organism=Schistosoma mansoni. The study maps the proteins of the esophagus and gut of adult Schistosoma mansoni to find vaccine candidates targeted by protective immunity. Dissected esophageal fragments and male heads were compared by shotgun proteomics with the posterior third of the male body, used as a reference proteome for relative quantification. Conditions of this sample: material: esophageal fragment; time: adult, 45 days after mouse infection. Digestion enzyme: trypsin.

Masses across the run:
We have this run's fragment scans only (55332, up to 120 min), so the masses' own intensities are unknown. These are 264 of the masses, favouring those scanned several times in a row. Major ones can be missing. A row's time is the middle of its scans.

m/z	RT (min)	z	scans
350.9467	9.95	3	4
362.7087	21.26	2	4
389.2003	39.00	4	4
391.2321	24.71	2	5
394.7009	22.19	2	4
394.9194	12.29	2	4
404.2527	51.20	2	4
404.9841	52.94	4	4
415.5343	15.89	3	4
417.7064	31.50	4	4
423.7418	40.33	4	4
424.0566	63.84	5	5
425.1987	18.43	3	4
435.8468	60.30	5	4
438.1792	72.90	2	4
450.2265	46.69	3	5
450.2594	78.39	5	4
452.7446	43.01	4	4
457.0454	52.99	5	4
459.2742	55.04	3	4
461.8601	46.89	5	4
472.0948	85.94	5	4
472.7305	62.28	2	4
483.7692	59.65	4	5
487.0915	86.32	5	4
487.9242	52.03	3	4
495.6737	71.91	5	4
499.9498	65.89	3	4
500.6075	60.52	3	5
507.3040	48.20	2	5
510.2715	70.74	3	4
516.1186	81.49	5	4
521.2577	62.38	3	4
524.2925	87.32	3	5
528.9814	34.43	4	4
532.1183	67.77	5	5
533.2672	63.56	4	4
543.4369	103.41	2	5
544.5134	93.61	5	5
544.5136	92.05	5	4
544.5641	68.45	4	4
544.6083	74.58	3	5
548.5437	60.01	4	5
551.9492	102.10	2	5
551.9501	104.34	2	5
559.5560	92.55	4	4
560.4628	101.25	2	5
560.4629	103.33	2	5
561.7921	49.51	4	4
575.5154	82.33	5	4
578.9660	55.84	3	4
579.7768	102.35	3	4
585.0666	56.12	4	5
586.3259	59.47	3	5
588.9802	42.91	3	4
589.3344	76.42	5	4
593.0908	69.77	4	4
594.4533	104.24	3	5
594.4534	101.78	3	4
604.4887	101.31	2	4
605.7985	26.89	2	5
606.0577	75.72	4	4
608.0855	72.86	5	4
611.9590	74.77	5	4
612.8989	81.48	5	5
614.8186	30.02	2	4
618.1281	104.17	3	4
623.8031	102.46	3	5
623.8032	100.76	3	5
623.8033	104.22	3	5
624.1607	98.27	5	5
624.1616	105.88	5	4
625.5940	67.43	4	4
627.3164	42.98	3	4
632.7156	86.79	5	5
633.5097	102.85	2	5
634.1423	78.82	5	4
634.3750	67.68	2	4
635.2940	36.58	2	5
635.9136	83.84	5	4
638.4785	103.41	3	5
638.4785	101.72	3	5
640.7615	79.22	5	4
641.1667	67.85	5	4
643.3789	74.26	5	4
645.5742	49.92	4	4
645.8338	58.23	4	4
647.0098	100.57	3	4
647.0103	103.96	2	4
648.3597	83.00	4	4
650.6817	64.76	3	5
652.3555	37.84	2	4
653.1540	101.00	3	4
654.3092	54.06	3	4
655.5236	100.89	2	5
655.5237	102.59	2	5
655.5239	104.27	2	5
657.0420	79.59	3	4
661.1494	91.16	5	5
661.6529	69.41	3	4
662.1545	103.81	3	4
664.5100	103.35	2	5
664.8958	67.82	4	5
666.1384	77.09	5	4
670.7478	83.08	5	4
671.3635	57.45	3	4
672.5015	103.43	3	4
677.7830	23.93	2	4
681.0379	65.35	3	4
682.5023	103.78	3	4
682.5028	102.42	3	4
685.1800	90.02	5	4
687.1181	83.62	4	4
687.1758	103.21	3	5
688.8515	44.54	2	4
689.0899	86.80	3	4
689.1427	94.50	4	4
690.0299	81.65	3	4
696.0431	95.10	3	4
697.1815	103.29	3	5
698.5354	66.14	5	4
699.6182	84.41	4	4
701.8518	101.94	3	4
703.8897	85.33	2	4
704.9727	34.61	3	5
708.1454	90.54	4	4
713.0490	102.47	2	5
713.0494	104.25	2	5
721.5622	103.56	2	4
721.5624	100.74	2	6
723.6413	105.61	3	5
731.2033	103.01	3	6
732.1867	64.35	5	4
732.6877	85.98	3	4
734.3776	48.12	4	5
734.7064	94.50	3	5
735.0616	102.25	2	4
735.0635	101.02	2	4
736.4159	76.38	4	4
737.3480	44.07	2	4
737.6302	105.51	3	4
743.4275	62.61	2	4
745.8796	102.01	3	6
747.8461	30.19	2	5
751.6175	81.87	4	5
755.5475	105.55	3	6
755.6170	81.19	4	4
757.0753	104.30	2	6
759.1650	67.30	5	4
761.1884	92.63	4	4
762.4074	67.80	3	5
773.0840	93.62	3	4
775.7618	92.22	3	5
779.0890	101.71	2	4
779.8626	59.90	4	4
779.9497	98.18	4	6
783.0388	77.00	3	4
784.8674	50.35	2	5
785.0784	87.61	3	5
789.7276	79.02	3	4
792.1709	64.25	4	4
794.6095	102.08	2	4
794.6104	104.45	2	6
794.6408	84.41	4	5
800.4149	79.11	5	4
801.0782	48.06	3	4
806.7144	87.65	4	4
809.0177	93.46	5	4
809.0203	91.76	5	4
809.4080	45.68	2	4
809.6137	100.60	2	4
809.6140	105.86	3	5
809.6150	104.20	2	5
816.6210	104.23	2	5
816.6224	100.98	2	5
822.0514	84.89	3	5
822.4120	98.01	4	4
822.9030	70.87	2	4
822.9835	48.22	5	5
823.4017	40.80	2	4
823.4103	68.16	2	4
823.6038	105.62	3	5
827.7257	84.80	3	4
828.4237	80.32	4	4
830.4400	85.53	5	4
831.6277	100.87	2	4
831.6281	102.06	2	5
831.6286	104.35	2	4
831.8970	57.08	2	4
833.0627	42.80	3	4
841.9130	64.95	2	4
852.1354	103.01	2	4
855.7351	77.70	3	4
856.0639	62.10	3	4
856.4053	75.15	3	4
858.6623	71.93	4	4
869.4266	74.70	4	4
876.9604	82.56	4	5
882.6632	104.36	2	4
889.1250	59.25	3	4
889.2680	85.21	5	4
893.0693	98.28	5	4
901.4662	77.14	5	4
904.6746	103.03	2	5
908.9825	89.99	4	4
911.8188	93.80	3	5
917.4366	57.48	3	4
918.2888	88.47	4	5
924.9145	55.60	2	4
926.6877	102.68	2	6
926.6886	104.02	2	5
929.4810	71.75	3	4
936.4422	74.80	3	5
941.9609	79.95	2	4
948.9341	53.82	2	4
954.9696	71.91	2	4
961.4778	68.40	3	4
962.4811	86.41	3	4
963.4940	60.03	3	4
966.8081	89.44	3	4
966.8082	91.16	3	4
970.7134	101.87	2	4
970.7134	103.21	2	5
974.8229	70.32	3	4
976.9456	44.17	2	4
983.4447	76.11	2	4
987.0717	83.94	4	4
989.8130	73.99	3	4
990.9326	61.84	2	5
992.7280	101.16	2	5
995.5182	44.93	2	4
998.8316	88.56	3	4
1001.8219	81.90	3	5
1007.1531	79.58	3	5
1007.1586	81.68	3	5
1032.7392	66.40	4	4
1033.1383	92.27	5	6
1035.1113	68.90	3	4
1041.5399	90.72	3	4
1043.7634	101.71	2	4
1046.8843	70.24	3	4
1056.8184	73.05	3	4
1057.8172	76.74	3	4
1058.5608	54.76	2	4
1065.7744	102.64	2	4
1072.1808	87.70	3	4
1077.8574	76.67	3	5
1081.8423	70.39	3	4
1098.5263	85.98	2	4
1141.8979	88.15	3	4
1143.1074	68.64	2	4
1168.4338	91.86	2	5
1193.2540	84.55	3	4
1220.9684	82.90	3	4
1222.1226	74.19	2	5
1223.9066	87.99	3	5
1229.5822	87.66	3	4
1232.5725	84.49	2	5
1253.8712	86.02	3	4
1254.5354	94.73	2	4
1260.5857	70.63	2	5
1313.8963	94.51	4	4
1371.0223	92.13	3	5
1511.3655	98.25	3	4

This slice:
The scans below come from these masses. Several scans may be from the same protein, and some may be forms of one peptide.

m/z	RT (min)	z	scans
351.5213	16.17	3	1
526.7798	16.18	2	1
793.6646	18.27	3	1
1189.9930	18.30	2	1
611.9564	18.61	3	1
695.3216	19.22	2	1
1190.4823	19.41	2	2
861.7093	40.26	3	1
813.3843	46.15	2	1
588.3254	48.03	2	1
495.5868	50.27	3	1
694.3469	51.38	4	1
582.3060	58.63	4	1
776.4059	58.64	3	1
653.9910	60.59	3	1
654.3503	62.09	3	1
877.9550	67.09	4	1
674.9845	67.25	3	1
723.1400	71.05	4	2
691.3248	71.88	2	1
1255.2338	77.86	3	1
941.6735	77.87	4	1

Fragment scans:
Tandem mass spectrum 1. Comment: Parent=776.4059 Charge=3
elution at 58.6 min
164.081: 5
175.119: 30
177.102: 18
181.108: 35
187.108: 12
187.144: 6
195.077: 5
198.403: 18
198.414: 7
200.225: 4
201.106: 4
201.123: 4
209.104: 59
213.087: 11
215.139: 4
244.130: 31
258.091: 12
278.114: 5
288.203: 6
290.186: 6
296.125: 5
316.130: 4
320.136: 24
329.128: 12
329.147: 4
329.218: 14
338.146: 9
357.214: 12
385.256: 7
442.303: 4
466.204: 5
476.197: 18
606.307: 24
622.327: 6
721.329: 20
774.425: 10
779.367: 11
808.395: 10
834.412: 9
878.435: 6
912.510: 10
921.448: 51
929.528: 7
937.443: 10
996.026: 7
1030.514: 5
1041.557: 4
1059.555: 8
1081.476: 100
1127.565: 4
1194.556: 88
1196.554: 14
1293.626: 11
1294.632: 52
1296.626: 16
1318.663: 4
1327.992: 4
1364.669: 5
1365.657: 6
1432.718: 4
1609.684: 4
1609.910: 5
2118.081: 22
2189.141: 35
Likeliest peptide: HAEQALEVLNYESLMGRPIR picked at isotope +1, probability 0.99
Fragment annotation: y1 (175.119) | a2 (181.108) | b2 (209.104) | y2 (288.203) | b3-H2O (320.136) | internal AEQ (329.147) | b3 (338.146) | y3 (385.256) | b4 (466.204) | y13^2 (774.425) | b7 (779.367) | b8 (878.435) | y8-NH3 (912.510) | y8 (929.528) | y9-NH3 (1041.557) | y18^2 (1059.555) | y11-NH3 (1318.663) | y19 (2189.141)

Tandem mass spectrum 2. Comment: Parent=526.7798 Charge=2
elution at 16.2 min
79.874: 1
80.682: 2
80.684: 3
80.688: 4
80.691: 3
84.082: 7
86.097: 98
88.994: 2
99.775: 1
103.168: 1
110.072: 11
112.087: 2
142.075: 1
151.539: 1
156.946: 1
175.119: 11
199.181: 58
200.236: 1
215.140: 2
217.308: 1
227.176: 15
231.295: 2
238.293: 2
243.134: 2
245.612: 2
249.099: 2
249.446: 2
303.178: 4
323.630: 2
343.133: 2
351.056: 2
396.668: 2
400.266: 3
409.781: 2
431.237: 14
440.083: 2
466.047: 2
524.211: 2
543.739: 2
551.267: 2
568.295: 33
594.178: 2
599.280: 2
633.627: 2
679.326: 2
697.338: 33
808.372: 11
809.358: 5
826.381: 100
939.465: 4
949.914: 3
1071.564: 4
Likeliest peptide: LIEEHQQR, probability 0.99
Fragment annotation: imm L/I (86.097) | imm H (110.072) | imm R-NH3 (112.087) | y1 (175.119) | a2 (199.181) | internal IE-CO (215.140) | b2 (227.176) | internal IE (243.134) | y2 (303.178) | y3 (431.237) | internal EEHQ (524.211) | y4-NH3 (551.267) | y4 (568.295) | y5-H2O (679.326) | y5 (697.338) | y6-H2O (808.372) | y6-NH3 (809.358) | y6 (826.381) | y7 (939.465)

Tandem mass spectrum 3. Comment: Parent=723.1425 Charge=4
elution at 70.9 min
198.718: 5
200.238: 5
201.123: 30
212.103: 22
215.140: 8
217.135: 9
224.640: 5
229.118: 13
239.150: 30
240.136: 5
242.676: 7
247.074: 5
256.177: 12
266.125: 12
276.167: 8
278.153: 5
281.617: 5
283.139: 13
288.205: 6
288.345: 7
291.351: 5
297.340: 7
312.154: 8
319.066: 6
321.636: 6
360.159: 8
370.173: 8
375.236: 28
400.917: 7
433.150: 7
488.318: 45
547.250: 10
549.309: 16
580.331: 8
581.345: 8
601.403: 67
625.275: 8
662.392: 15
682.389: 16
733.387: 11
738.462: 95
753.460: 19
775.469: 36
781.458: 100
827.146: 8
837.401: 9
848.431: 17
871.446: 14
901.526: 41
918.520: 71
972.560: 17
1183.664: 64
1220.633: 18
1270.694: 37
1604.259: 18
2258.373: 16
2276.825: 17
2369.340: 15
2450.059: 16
Likeliest peptide: VRPLDTVHQLMDLTSPNAYHLIVTR, probability 0.99
Fragment annotation: internal TV (201.123) | internal PN (212.103) | internal LT (215.140) | internal LD (229.118) | b2-NH3 (239.150) | internal MD (247.074) | b2 (256.177) | internal HQ (266.125) | y2 (276.167) | internal PNA (283.139) | internal LMD (360.159) | internal SPNA (370.173) | y3 (375.236) | y4 (488.318) | b10^2 (580.331) | b5 (581.345) | y5 (601.403) | b6 (682.389) | y6 (738.462) | a7 (753.460) | b7 (781.458) | y7 (901.526) | b8 (918.520) | y8 (972.560) | y10 (1183.664) | y11 (1270.694)

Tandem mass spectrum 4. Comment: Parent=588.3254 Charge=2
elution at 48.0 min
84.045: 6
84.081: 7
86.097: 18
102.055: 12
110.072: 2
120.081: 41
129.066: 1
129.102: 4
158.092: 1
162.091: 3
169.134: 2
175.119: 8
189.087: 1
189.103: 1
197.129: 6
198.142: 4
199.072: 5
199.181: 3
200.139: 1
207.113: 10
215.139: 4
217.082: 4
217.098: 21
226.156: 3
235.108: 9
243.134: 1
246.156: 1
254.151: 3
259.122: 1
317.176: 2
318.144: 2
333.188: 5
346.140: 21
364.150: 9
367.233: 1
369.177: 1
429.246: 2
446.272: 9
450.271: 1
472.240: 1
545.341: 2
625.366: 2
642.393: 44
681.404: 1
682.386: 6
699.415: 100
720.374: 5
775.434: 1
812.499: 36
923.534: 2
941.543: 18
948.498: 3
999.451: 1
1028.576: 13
Likeliest peptide: FSEIGPVLSAR, probability 0.99
Fragment annotation: imm E-H2O (84.045) | imm L/I (86.097) | imm E (102.055) | imm F (120.081) | y1-NH3 (158.092) | internal PV-CO (169.134) | y1 (175.119) | internal SE-CO (189.087) | internal PV (197.129) | internal SE-H2O (199.072) | a2 (207.113) | internal EI-CO (215.139) | internal SE (217.082) | b2-H2O (217.098) | b2 (235.108) | internal EI (243.134) | y2 (246.156) | internal GPV (254.151) | y3 (333.188) | b3-H2O (346.140) | b3 (364.150) | internal IGPV (367.233) | y4-NH3 (429.246) | y4 (446.272) | y5 (545.341) | y6-NH3 (625.366) | y6 (642.393) | y7-H2O (681.404) | y7-NH3 (682.386) | y7 (699.415) | y8 (812.499) | y9-H2O (923.534) | y9 (941.543) | y10 (1028.576)

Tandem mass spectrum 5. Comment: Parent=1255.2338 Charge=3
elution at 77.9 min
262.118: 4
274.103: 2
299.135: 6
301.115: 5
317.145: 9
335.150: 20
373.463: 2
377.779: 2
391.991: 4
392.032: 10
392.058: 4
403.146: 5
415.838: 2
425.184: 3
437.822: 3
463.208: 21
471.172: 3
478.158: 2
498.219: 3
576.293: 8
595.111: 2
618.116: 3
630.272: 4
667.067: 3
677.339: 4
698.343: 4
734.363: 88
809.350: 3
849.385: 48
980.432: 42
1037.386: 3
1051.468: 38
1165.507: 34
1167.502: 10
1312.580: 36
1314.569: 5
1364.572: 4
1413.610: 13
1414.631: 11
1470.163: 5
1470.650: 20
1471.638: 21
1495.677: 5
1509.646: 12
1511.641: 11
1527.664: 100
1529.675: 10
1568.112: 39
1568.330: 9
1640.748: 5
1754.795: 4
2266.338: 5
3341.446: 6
Likeliest peptide: TTNFYNGPDEELLITDGENLGGTFNAMDGTLQC[+57.0215]R, probability 0.90
Fragment annotation: internal NF (262.118) | internal TDG (274.103) | b3-H2O (299.135) | internal GEN (301.115) | b3 (317.145) | y2 (335.150) | internal TDGE (403.146) | internal NFY (425.184) | y3 (463.208) | internal PDEE (471.172) | y4 (576.293) | y5 (677.339) | y6 (734.363) | y7 (849.385) | y8 (980.432) | y9 (1051.468) | y10 (1165.507) | y11 (1312.580) | b12-NH3 (1364.572) | y12 (1413.610) | y13 (1470.650) | y14-H2O (1509.646) | y14 (1527.664) | y15 (1640.748) | y16 (1754.795)

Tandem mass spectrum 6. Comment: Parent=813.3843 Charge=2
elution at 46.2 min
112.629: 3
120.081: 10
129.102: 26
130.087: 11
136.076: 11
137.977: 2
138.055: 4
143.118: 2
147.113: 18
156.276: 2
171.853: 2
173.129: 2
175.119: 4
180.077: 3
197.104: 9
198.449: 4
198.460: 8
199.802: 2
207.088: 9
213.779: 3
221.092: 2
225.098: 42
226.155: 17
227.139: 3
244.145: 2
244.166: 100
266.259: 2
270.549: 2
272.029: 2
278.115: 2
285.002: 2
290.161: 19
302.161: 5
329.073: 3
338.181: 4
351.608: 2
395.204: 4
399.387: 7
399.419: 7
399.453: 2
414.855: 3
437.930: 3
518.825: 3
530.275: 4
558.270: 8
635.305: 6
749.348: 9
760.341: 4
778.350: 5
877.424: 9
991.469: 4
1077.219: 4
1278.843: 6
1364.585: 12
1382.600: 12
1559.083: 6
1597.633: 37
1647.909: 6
Likeliest peptide: HSLGYGYVNFEDPK, probability 0.99
Fragment annotation: imm F (120.081) | y1-H2O (129.102) | y1-NH3 (130.087) | imm Y (136.076) | y1 (147.113) | a2 (197.104) | b2-H2O (207.088) | internal GY (221.092) | b2 (225.098) | y2-H2O (226.155) | y2-NH3 (227.139) | y2 (244.166) | internal GYG (278.115) | b3 (338.181) | b4 (395.204) | a5 (530.275) | b5 (558.270) | y5 (635.305) | y6 (749.348) | b7-H2O (760.341) | b7 (778.350) | b8 (877.424) | b9 (991.469) | b12-H2O (1364.585) | b12 (1382.600)

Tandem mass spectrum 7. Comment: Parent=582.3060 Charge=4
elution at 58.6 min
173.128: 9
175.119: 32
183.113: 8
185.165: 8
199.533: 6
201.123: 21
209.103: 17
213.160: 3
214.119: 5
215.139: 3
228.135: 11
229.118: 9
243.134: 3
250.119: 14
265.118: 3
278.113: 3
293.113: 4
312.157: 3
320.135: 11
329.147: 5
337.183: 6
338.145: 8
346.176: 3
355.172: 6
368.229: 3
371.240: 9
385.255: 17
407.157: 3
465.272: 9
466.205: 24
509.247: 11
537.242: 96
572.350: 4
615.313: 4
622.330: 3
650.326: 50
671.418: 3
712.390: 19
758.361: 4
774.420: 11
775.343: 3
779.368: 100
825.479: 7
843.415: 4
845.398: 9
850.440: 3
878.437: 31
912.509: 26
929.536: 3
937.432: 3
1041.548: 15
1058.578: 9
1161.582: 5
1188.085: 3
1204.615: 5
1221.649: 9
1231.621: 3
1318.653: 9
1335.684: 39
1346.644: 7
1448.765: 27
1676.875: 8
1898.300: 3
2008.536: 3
Likeliest peptide: HAEQALEVLNYESLMGRPIR, probability 0.99
Fragment annotation: internal SL-CO (173.128) | y1 (175.119) | internal SL-H2O (183.113) | internal VL-CO (185.165) | internal SL (201.123) | b2 (209.103) | internal VL (213.160) | internal LE-CO (215.139) | internal LN (228.135) | internal EV (229.118) | internal LE (243.134) | internal NY-CO (250.119) | internal YE-CO (265.118) | internal NY (278.113) | internal YE (293.113) | b3-H2O (320.135) | internal AEQ (329.147) | b3 (338.145) | y3-NH3 (368.229) | y3 (385.255) | internal NYE (407.157) | y8^2 (465.272) | b4 (466.205) | a5 (509.247) | b5 (537.242) | a6 (622.330) | b6 (650.326) | y6-NH3 (712.390) | y13^2 (774.420) | b7 (779.368) | y7-NH3 (825.479) | a8 (850.440) | b8 (878.437) | y8-NH3 (912.509) | y8 (929.536) | y9-NH3 (1041.548) | y9 (1058.578) | y10-NH3 (1204.615) | y10 (1221.649) | y11-NH3 (1318.653) | y11 (1335.684) | y12 (1448.765) | y14 (1676.875)

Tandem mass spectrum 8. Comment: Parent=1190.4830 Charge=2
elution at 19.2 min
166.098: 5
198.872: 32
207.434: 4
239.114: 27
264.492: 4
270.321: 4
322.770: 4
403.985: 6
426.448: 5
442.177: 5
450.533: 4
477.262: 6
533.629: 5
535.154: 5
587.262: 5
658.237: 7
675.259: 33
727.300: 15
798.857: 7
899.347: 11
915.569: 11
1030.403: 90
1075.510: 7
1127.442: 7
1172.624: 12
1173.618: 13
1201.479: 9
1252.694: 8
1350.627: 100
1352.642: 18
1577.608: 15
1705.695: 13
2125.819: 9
Likeliest peptide: HTSTGQN[+0.9840]GDGSTGTGSMKPEDSNN, probability 0.85
Fragment annotation: b2 (239.114) | y6-NH3 (658.237) | y6 (675.259) | b7 (727.300) | b9 (899.347) | b13 (1201.479) | b17 (1577.608) | b18 (1705.695)

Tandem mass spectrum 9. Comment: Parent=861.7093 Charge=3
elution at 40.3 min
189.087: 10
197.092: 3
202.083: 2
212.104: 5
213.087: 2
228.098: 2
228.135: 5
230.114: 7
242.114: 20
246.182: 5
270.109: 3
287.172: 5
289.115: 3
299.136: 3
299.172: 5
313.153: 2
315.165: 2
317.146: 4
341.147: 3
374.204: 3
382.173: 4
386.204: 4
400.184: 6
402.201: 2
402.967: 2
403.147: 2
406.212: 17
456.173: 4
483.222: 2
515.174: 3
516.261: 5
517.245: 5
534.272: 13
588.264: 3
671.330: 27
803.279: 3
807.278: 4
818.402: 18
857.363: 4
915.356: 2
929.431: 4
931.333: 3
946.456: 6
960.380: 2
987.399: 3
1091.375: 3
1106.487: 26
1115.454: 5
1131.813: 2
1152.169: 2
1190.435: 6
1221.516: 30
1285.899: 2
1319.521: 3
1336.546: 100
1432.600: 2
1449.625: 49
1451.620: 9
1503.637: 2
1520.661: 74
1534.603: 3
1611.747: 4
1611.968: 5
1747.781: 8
Likeliest peptide: STAGTEDSSGGIAIDDC[+57.0215]QFHQC[+57.0215]VK, probability 0.99
Fragment annotation: b2 (189.087) | internal SGG (202.083) | internal TAG-H2O (212.104) | internal GGI (228.135) | internal TAG (230.114) | b3-H2O (242.114) | y2 (246.182) | internal SSGG (289.115) | b4-H2O (299.136) | internal GGIA (299.172) | internal SGGI (315.165) | b4 (317.146) | b5-H2O (400.184) | internal GTED (403.147) | y3 (406.212) | y4-H2O (516.261) | y4-NH3 (517.245) | y4 (534.272) | y5 (671.330) | y6 (818.402) | y7-NH3 (929.431) | y7 (946.456) | y8 (1106.487) | y9 (1221.516) | y10-NH3 (1319.521) | y10 (1336.546) | y11-NH3 (1432.600) | y11 (1449.625) | y12-NH3 (1503.637) | y12 (1520.661) | y15 (1747.781)

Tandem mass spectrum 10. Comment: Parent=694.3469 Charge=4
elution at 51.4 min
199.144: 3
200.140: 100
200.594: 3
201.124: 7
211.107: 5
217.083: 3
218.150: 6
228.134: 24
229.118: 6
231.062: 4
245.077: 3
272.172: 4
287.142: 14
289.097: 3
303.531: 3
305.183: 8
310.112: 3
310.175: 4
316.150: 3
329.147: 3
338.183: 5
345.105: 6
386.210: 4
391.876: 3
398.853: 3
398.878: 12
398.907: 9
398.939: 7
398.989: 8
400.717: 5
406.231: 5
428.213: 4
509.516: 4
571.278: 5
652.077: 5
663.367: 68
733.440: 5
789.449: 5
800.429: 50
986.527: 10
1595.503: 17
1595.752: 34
Likeliest peptide: NLDDNIDDKRLEEAFSVHGSITSAK, probability 0.90
Fragment annotation: a2 (200.140) | y2-NH3 (201.124) | b2-NH3 (211.107) | y2 (218.150) | b2 (228.134) | internal LD (229.118) | internal DD (231.062) | y3 (305.183) | internal DDN (345.105) | y8^2 (400.717) | y4 (406.231) | y7 (663.367) | y8 (800.429) | y10 (986.527)

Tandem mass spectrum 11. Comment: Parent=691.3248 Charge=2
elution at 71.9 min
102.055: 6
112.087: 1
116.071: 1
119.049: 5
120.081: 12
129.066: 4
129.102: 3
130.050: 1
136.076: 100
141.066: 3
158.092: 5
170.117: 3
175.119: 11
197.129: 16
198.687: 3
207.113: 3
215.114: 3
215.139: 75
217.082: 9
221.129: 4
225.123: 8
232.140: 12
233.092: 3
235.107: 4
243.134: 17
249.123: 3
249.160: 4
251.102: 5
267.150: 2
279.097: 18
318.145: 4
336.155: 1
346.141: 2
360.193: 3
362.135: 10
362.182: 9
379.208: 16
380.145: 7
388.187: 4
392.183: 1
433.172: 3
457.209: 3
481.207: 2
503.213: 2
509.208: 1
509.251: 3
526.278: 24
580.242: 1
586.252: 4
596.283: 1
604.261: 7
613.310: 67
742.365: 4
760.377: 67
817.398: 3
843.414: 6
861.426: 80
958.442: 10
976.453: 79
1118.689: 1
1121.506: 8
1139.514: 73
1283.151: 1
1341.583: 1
Likeliest peptide: ELYDTFSFFGR, probability 0.99
Fragment annotation: a1 (102.055) | imm R-NH3 (112.087) | imm F (120.081) | imm Y (136.076) | y1-NH3 (158.092) | y1 (175.119) | internal FS-CO (207.113) | y2-NH3 (215.114) | a2 (215.139) | internal DT (217.082) | internal TF-CO (221.129) | b2-H2O (225.123) | y2 (232.140) | internal FS (235.107) | b2 (243.134) | internal TF (249.123) | internal YD-CO (251.102) | internal YD (279.097) | internal TFS-H2O (318.145) | internal TFS (336.155) | internal YDT-H2O (362.135) | y3-NH3 (362.182) | y3 (379.208) | internal YDT (380.145) | b3-H2O (388.187) | internal LYD (392.183) | b4-H2O (503.213) | y4-NH3 (509.251) | y4 (526.278) | y5-NH3 (596.283) | b5-H2O (604.261) | y5 (613.310) | y6-H2O (742.365) | y6 (760.377) | y7-H2O (843.414) | y7 (861.426) | y8-H2O (958.442) | y8 (976.453) | y9-H2O (1121.506) | y9 (1139.514)

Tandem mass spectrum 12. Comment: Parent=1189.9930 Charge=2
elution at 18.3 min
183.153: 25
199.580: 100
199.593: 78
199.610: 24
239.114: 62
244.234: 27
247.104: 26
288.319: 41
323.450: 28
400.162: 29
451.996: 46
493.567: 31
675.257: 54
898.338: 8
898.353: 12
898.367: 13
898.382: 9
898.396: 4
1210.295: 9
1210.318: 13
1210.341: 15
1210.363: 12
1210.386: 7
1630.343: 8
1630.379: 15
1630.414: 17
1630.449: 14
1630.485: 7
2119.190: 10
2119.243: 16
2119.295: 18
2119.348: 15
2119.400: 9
Against scan 8, this peptide measures about 0.98 Da lighter. The peaks in common include scan 8's b2 and y6. Shifted by that mass: scan 8's b9 to 898.367.
Likeliest peptide: HTSTGQNGDGSTGTGSMKPEDSNN, probability 0.60
Fragment annotation: b2 (239.114) | y2 (247.104) | y6 (675.257) | b9 (898.367)

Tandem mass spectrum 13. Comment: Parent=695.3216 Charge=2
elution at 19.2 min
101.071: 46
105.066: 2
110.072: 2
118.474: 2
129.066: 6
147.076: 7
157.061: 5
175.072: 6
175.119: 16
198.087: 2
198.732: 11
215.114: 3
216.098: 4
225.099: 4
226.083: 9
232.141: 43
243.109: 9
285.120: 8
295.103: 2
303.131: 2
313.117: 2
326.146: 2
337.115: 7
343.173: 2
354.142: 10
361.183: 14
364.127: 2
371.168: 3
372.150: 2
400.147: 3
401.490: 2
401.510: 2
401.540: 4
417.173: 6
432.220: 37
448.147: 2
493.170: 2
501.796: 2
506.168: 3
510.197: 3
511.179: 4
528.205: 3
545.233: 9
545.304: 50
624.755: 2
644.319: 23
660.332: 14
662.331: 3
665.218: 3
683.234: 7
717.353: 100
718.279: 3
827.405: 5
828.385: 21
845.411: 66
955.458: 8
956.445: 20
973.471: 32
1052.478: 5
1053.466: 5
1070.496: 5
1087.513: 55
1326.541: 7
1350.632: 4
Likeliest peptide: SSQNQQGDIAEGR, probability 0.99
Fragment annotation: imm Q (101.071) | a2 (147.076) | b2-H2O (157.061) | b2 (175.072) | y1 (175.119) | internal SQ-H2O (198.087) | y2-NH3 (215.114) | internal SQ (216.098) | y2 (232.141) | internal QN (243.109) | b3-H2O (285.120) | b3 (303.131) | y3-H2O (343.173) | y3 (361.183) | internal QNQ (371.168) | b4-NH3 (400.147) | b4 (417.173) | y4 (432.220) | b5-NH3 (528.205) | b5 (545.233) | y5 (545.304) | y6 (660.332) | y7 (717.353) | y8-H2O (827.405) | y8-NH3 (828.385) | y8 (845.411) | y9-H2O (955.458) | y9-NH3 (956.445) | y9 (973.471) | y10-NH3 (1070.496) | y10 (1087.513)

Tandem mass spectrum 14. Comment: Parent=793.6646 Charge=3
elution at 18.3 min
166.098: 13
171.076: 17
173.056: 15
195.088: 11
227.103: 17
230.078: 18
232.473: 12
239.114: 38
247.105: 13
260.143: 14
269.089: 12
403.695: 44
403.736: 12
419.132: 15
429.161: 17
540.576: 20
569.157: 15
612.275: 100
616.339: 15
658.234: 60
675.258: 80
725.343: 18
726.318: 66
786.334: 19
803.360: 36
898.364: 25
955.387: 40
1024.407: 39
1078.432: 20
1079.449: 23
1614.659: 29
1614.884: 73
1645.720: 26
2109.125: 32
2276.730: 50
Relative to scan 8, the neutral mass is about 0.98 Da lighter. Shared peaks include scan 8's b2 and y6. Shifted by that mass: scan 8's b7 to 726.318, b9 to 898.364.
Likeliest peptide: HTSTGQNGDGSTGTGSMKPEDSNN, probability 0.90
Fragment annotation: internal GD (173.056) | internal PE (227.103) | y2-NH3 (230.078) | b2 (239.114) | y2 (247.105) | internal MK (260.143) | internal PEDS (429.161) | b6 (612.275) | y6-NH3 (658.234) | y6 (675.258) | b7 (726.318) | y7-NH3 (786.334) | y7 (803.360) | b9 (898.364) | b10 (955.387) | b11-H2O (1024.407) | y10 (1078.432)

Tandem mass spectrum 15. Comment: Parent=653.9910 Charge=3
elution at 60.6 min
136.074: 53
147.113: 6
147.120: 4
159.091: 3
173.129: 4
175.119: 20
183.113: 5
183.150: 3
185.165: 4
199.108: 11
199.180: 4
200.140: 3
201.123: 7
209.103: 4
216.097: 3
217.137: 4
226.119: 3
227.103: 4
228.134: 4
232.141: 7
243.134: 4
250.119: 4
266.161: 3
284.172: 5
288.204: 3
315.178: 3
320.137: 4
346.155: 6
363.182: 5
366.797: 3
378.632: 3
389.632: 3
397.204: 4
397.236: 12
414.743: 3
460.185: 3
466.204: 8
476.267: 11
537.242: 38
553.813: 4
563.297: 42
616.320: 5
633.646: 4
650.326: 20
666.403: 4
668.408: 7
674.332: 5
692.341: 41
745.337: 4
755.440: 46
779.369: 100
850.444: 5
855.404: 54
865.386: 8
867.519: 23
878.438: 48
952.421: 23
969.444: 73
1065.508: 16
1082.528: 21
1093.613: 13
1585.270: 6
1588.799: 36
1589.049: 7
Compared with scan 7, the neutral mass is about 366.24 Da lighter. Recurring here: scan 7's b2, b4, b5, b6, b7, b8 and y1. Shifted by that mass: that scan's y8 to 563.297 (y5 here), y9 to 692.341 (y6 here), y10 to 855.404 (y7 here), y11 to 969.444 (y8 here), y12 to 1082.528 (y9 here).
Likeliest peptide: HAEQALEVLNYESLMGR, probability 0.99
Fragment annotation: imm Y (136.074) | internal SL-CO (173.129) | y1 (175.119) | internal SL-H2O (183.113) | internal LN-CO (200.140) | internal SL (201.123) | b2 (209.103) | internal LN (228.134) | y2 (232.141) | internal LE (243.134) | b3-H2O (320.137) | y3-NH3 (346.155) | y3 (363.182) | b4 (466.204) | y4 (476.267) | b5 (537.242) | y5 (563.297) | b6 (650.326) | y6-H2O (674.332) | y6 (692.341) | b7 (779.369) | a8 (850.444) | y7 (855.404) | b8 (878.438) | y8-NH3 (952.421) | y8 (969.444) | y9-NH3 (1065.508) | y9 (1082.528)

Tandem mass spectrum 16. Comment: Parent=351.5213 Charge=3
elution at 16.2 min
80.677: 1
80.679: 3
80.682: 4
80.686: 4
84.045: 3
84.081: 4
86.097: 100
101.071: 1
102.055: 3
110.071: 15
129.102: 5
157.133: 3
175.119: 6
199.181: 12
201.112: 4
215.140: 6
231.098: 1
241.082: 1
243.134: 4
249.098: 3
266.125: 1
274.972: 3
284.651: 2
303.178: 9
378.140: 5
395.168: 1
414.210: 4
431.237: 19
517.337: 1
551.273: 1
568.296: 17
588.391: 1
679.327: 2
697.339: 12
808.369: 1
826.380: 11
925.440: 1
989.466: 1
Same neutral mass as scan 2, at another charge and at about the same time. The peaks in common include scan 2's y1, y2, y3, y4, y5 and y6.
Likeliest peptide: LIEEHQQR, probability 0.99
Fragment annotation: imm E-H2O (84.045) | imm L/I (86.097) | imm Q (101.071) | imm E (102.055) | imm H (110.071) | y1 (175.119) | a2 (199.181) | internal IE-CO (215.140) | internal IE (243.134) | internal HQ (266.125) | y4^2 (284.651) | y2 (303.178) | internal EHQ (395.168) | y3-NH3 (414.210) | y3 (431.237) | y4-NH3 (551.273) | y4 (568.296) | y5-H2O (679.327) | y5 (697.339) | y6-H2O (808.369) | y6 (826.380)

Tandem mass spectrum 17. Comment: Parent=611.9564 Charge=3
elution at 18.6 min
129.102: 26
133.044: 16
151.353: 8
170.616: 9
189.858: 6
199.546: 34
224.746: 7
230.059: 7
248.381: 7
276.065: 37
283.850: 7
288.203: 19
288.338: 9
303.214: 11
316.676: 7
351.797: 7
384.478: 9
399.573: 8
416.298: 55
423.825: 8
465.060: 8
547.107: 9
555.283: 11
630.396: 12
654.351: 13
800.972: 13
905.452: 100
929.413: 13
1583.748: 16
Likeliest peptide: not identified

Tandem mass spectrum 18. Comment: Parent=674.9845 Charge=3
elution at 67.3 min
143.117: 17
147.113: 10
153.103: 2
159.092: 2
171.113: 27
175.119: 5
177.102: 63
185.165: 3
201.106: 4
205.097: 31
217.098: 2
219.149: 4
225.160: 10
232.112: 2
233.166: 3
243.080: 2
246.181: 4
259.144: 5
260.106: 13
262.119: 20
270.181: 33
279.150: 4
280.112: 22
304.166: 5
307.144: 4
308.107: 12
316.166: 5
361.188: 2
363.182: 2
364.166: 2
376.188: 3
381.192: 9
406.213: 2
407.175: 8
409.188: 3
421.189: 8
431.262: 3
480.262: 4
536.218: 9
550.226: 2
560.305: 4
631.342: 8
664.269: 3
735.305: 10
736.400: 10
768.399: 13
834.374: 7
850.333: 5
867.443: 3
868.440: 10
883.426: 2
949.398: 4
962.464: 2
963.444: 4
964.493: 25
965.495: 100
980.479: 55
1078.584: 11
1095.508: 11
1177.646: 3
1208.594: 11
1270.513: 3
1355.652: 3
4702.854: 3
Likeliest peptide: GFGFVC[+57.0215]FLDPDHAENAVK, probability 0.99
Fragment annotation: y1 (147.113) | a2 (177.102) | b2 (205.097) | y2 (246.181) | b3 (262.119) | internal GFV (304.166) | y7-NH3^2 (376.188) | a4 (381.192) | internal FVC[+57.0215] (407.175) | b4 (409.188) | internal C[+57.0215]FL (421.189) | y4 (431.262) | internal C[+57.0215]FLD (536.218) | internal PDHAE (550.226) | y5 (560.305) | y6 (631.342) | internal PDHAEN (664.269) | y7 (768.399) | y8 (883.426) | y9-H2O (962.464) | y9 (980.479) | y10 (1095.508) | y11 (1208.594) | y12 (1355.652)
Likely co-fragmented peptide: GIVLPMSVEFVR (2+, m/z 673.88): b2 (171.113) | y1 (175.119) | b3 (270.181) | y6 (736.400) | y7 (867.443) | y8 (964.493)

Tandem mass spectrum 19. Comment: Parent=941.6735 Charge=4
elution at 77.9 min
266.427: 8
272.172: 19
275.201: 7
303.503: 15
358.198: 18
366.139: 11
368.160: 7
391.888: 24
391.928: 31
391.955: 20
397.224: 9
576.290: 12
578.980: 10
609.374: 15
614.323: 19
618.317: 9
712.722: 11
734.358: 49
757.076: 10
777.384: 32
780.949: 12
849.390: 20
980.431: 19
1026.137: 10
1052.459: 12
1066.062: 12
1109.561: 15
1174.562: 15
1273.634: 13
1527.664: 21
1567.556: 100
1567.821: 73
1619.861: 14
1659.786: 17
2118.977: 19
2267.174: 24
Same neutral mass as scan 5, at another charge and at about the same time. The peaks in common include that scan's y4, y6, y7, y8 and y14.
Likeliest peptide: TTNFYNGPDEELLITDGENLGGTFNAMDGTLQC[+57.0215]R, probability 0.60
Fragment annotation: y4 (576.290) | y6 (734.358) | y7 (849.390) | y8 (980.431) | y14 (1527.664)

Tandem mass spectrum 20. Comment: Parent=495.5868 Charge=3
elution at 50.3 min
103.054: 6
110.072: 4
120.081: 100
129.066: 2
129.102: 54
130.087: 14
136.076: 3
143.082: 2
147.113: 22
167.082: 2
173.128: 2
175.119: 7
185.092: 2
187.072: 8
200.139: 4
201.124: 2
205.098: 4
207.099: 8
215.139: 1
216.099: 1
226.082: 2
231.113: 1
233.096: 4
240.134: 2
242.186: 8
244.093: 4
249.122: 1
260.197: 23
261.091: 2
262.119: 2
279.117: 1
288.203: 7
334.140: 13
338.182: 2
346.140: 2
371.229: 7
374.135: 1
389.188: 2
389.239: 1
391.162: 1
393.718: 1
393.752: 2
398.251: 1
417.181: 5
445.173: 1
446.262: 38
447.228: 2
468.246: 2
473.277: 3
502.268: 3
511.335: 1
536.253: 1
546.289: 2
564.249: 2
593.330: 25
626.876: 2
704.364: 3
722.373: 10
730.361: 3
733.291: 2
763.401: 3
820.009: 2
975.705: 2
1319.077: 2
Likeliest peptide: LKEMFNEFGEIK, probability 0.99
Fragment annotation: imm F (120.081) | y1-H2O (129.102) | y1-NH3 (130.087) | y1 (147.113) | internal GE (187.072) | internal FG (205.098) | internal NE-CO (216.099) | internal NE-H2O (226.082) | internal EM-CO (233.096) | b2 (242.186) | internal NE (244.093) | y2 (260.197) | internal EM (261.091) | internal FN (262.119) | internal MF (279.117) | internal EFG (334.140) | b3 (371.229) | internal KEM (389.188) | y3 (389.239) | internal FNE (391.162) | y4 (446.262) | b4 (502.268) | internal KEMF (536.253) | y5 (593.330) | y6-H2O (704.364) | y6 (722.373)

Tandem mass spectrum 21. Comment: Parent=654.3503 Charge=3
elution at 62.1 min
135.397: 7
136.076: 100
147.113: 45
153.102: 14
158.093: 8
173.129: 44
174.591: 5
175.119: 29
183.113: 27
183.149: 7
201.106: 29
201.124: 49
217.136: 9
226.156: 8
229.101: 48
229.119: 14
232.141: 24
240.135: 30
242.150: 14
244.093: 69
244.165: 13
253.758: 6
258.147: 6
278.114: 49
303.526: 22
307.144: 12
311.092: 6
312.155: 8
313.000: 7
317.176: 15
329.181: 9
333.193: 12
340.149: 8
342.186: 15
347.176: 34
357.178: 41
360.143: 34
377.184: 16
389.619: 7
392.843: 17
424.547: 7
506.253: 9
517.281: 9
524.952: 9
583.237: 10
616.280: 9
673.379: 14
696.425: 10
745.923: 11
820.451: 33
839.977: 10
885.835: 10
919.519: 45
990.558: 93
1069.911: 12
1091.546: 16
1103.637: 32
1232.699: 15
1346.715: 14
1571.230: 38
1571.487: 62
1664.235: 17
Likeliest peptide: GSLQDIDQLAVFRPIC[+57.0215]K picked at isotope +1, probability 0.99
Fragment annotation: y1 (147.113) | b3-H2O (240.135) | b3 (258.147) | y2 (307.144) | internal SLQ (329.181) | internal LQD (357.178) | y4 (517.281) | y5 (673.379) | y6 (820.451) | y7 (919.519) | y8 (990.558) | y9 (1103.637) | y11 (1346.715)

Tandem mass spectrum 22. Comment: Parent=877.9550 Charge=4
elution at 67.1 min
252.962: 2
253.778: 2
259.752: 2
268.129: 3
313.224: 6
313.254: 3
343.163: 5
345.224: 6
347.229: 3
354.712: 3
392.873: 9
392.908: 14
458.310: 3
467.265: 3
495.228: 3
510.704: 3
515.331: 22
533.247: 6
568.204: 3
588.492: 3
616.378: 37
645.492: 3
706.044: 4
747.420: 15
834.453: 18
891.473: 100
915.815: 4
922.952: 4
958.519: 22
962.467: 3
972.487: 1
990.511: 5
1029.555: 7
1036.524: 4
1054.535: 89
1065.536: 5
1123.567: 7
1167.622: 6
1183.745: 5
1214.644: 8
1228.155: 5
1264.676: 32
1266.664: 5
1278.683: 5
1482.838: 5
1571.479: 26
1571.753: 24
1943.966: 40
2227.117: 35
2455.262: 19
Likeliest peptide: DGFGRPFAGGESVSQRPVVITSPIYGSMTGIIGR, probability 0.90
Fragment annotation: y3 (345.224) | y4 (458.310) | y5 (515.331) | b5 (533.247) | y6 (616.378) | y7 (747.420) | y8 (834.453) | y9 (891.473) | b18^2 (922.952) | b19^2 (972.487) | y10-H2O (1036.524) | y10 (1054.535) | y11 (1167.622) | b24^2 (1228.155) | y12 (1264.676) | b19 (1943.966) | b22-H2O (2227.117) | b24 (2455.262)

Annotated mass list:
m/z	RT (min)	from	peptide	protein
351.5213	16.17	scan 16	LIEEHQQR	Polyadenylate-binding protein (G4VQ61)
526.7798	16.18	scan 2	LIEEHQQR	Polyadenylate-binding protein (G4VQ61)
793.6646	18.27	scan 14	HTSTGQNGDGSTGTGSMKPEDSNN	Polyadenylate-binding protein (G4VQ61)
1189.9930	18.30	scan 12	HTSTGQNGDGSTGTGSMKPEDSNN (uncertain)	Polyadenylate-binding protein (G4VQ61), if the peptide is right
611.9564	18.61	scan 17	unknown	-
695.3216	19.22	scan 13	SSQNQQGDIAEGR	Polyadenylate-binding protein (G4VQ61)
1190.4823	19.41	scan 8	HTSTGQN[+0.9840]GDGSTGTGSMKPEDSNN	Polyadenylate-binding protein (G4VQ61)
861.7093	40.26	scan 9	STAGTEDSSGGIAIDDC[+57.0215]QFHQC[+57.0215]VK	MHD domain-containing protein (A0A5K4FE49)
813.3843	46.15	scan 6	HSLGYGYVNFEDPK	Polyadenylate-binding protein (G4VQ61)
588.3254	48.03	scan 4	FSEIGPVLSAR	Polyadenylate-binding protein (G4VQ61)
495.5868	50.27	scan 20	LKEMFNEFGEIK	Polyadenylate-binding protein (G4VQ61)
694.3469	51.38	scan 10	NLDDNIDDKRLEEAFSVHGSITSAK	Polyadenylate-binding protein (G4VQ61)
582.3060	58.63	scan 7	HAEQALEVLNYESLMGRPIR	Polyadenylate-binding protein (G4VQ61)
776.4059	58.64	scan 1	HAEQALEVLNYESLMGRPIR picked at isotope +1	Polyadenylate-binding protein (G4VQ61)
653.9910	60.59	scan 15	HAEQALEVLNYESLMGR	Polyadenylate-binding protein (G4VQ61)
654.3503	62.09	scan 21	GSLQDIDQLAVFRPIC[+57.0215]K picked at isotope +1	2-hydroxyacyl-CoA lyase 2 (A0A3Q0KBV0)
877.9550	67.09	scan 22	DGFGRPFAGGESVSQRPVVITSPIYGSMTGIIGR	Ceramidase (A0A3Q0KUG7)
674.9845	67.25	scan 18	GFGFVC[+57.0215]FLDPDHAENAVK	Polyadenylate-binding protein (G4VQ61)
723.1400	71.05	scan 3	VRPLDTVHQLMDLTSPNAYHLIVTR	Ceramidase (A0A3Q0KUG7)
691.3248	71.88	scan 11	ELYDTFSFFGR	Polyadenylate-binding protein (G4VQ61)
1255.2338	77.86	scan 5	TTNFYNGPDEELLITDGENLGGTFNAMDGTLQC[+57.0215]R	Ceramidase (A0A3Q0KUG7)
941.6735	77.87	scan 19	TTNFYNGPDEELLITDGENLGGTFNAMDGTLQC[+57.0215]R (uncertain)	Ceramidase (A0A3Q0KUG7), if the peptide is right

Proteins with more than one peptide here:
- Scans 1, 2, 4, 6, 7, 8, 10, 11, 13, 14, 15, 16, 18 and 20: 11 peptides of Polyadenylate-binding protein (G4VQ61). These scans cover residues 33-43, 52-85, 116-126, 208-219, 233-250, 302-326, 381-388 and 690-726 of its 726 residues. Scan 12 may belong here too.
- Scans 3, 5 and 22: 3 peptides of Ceramidase (A0A3Q0KUG7). These scans cover residues 79-112, 117-141 and 148-181 of its 429 residues. Scan 19 may belong here too.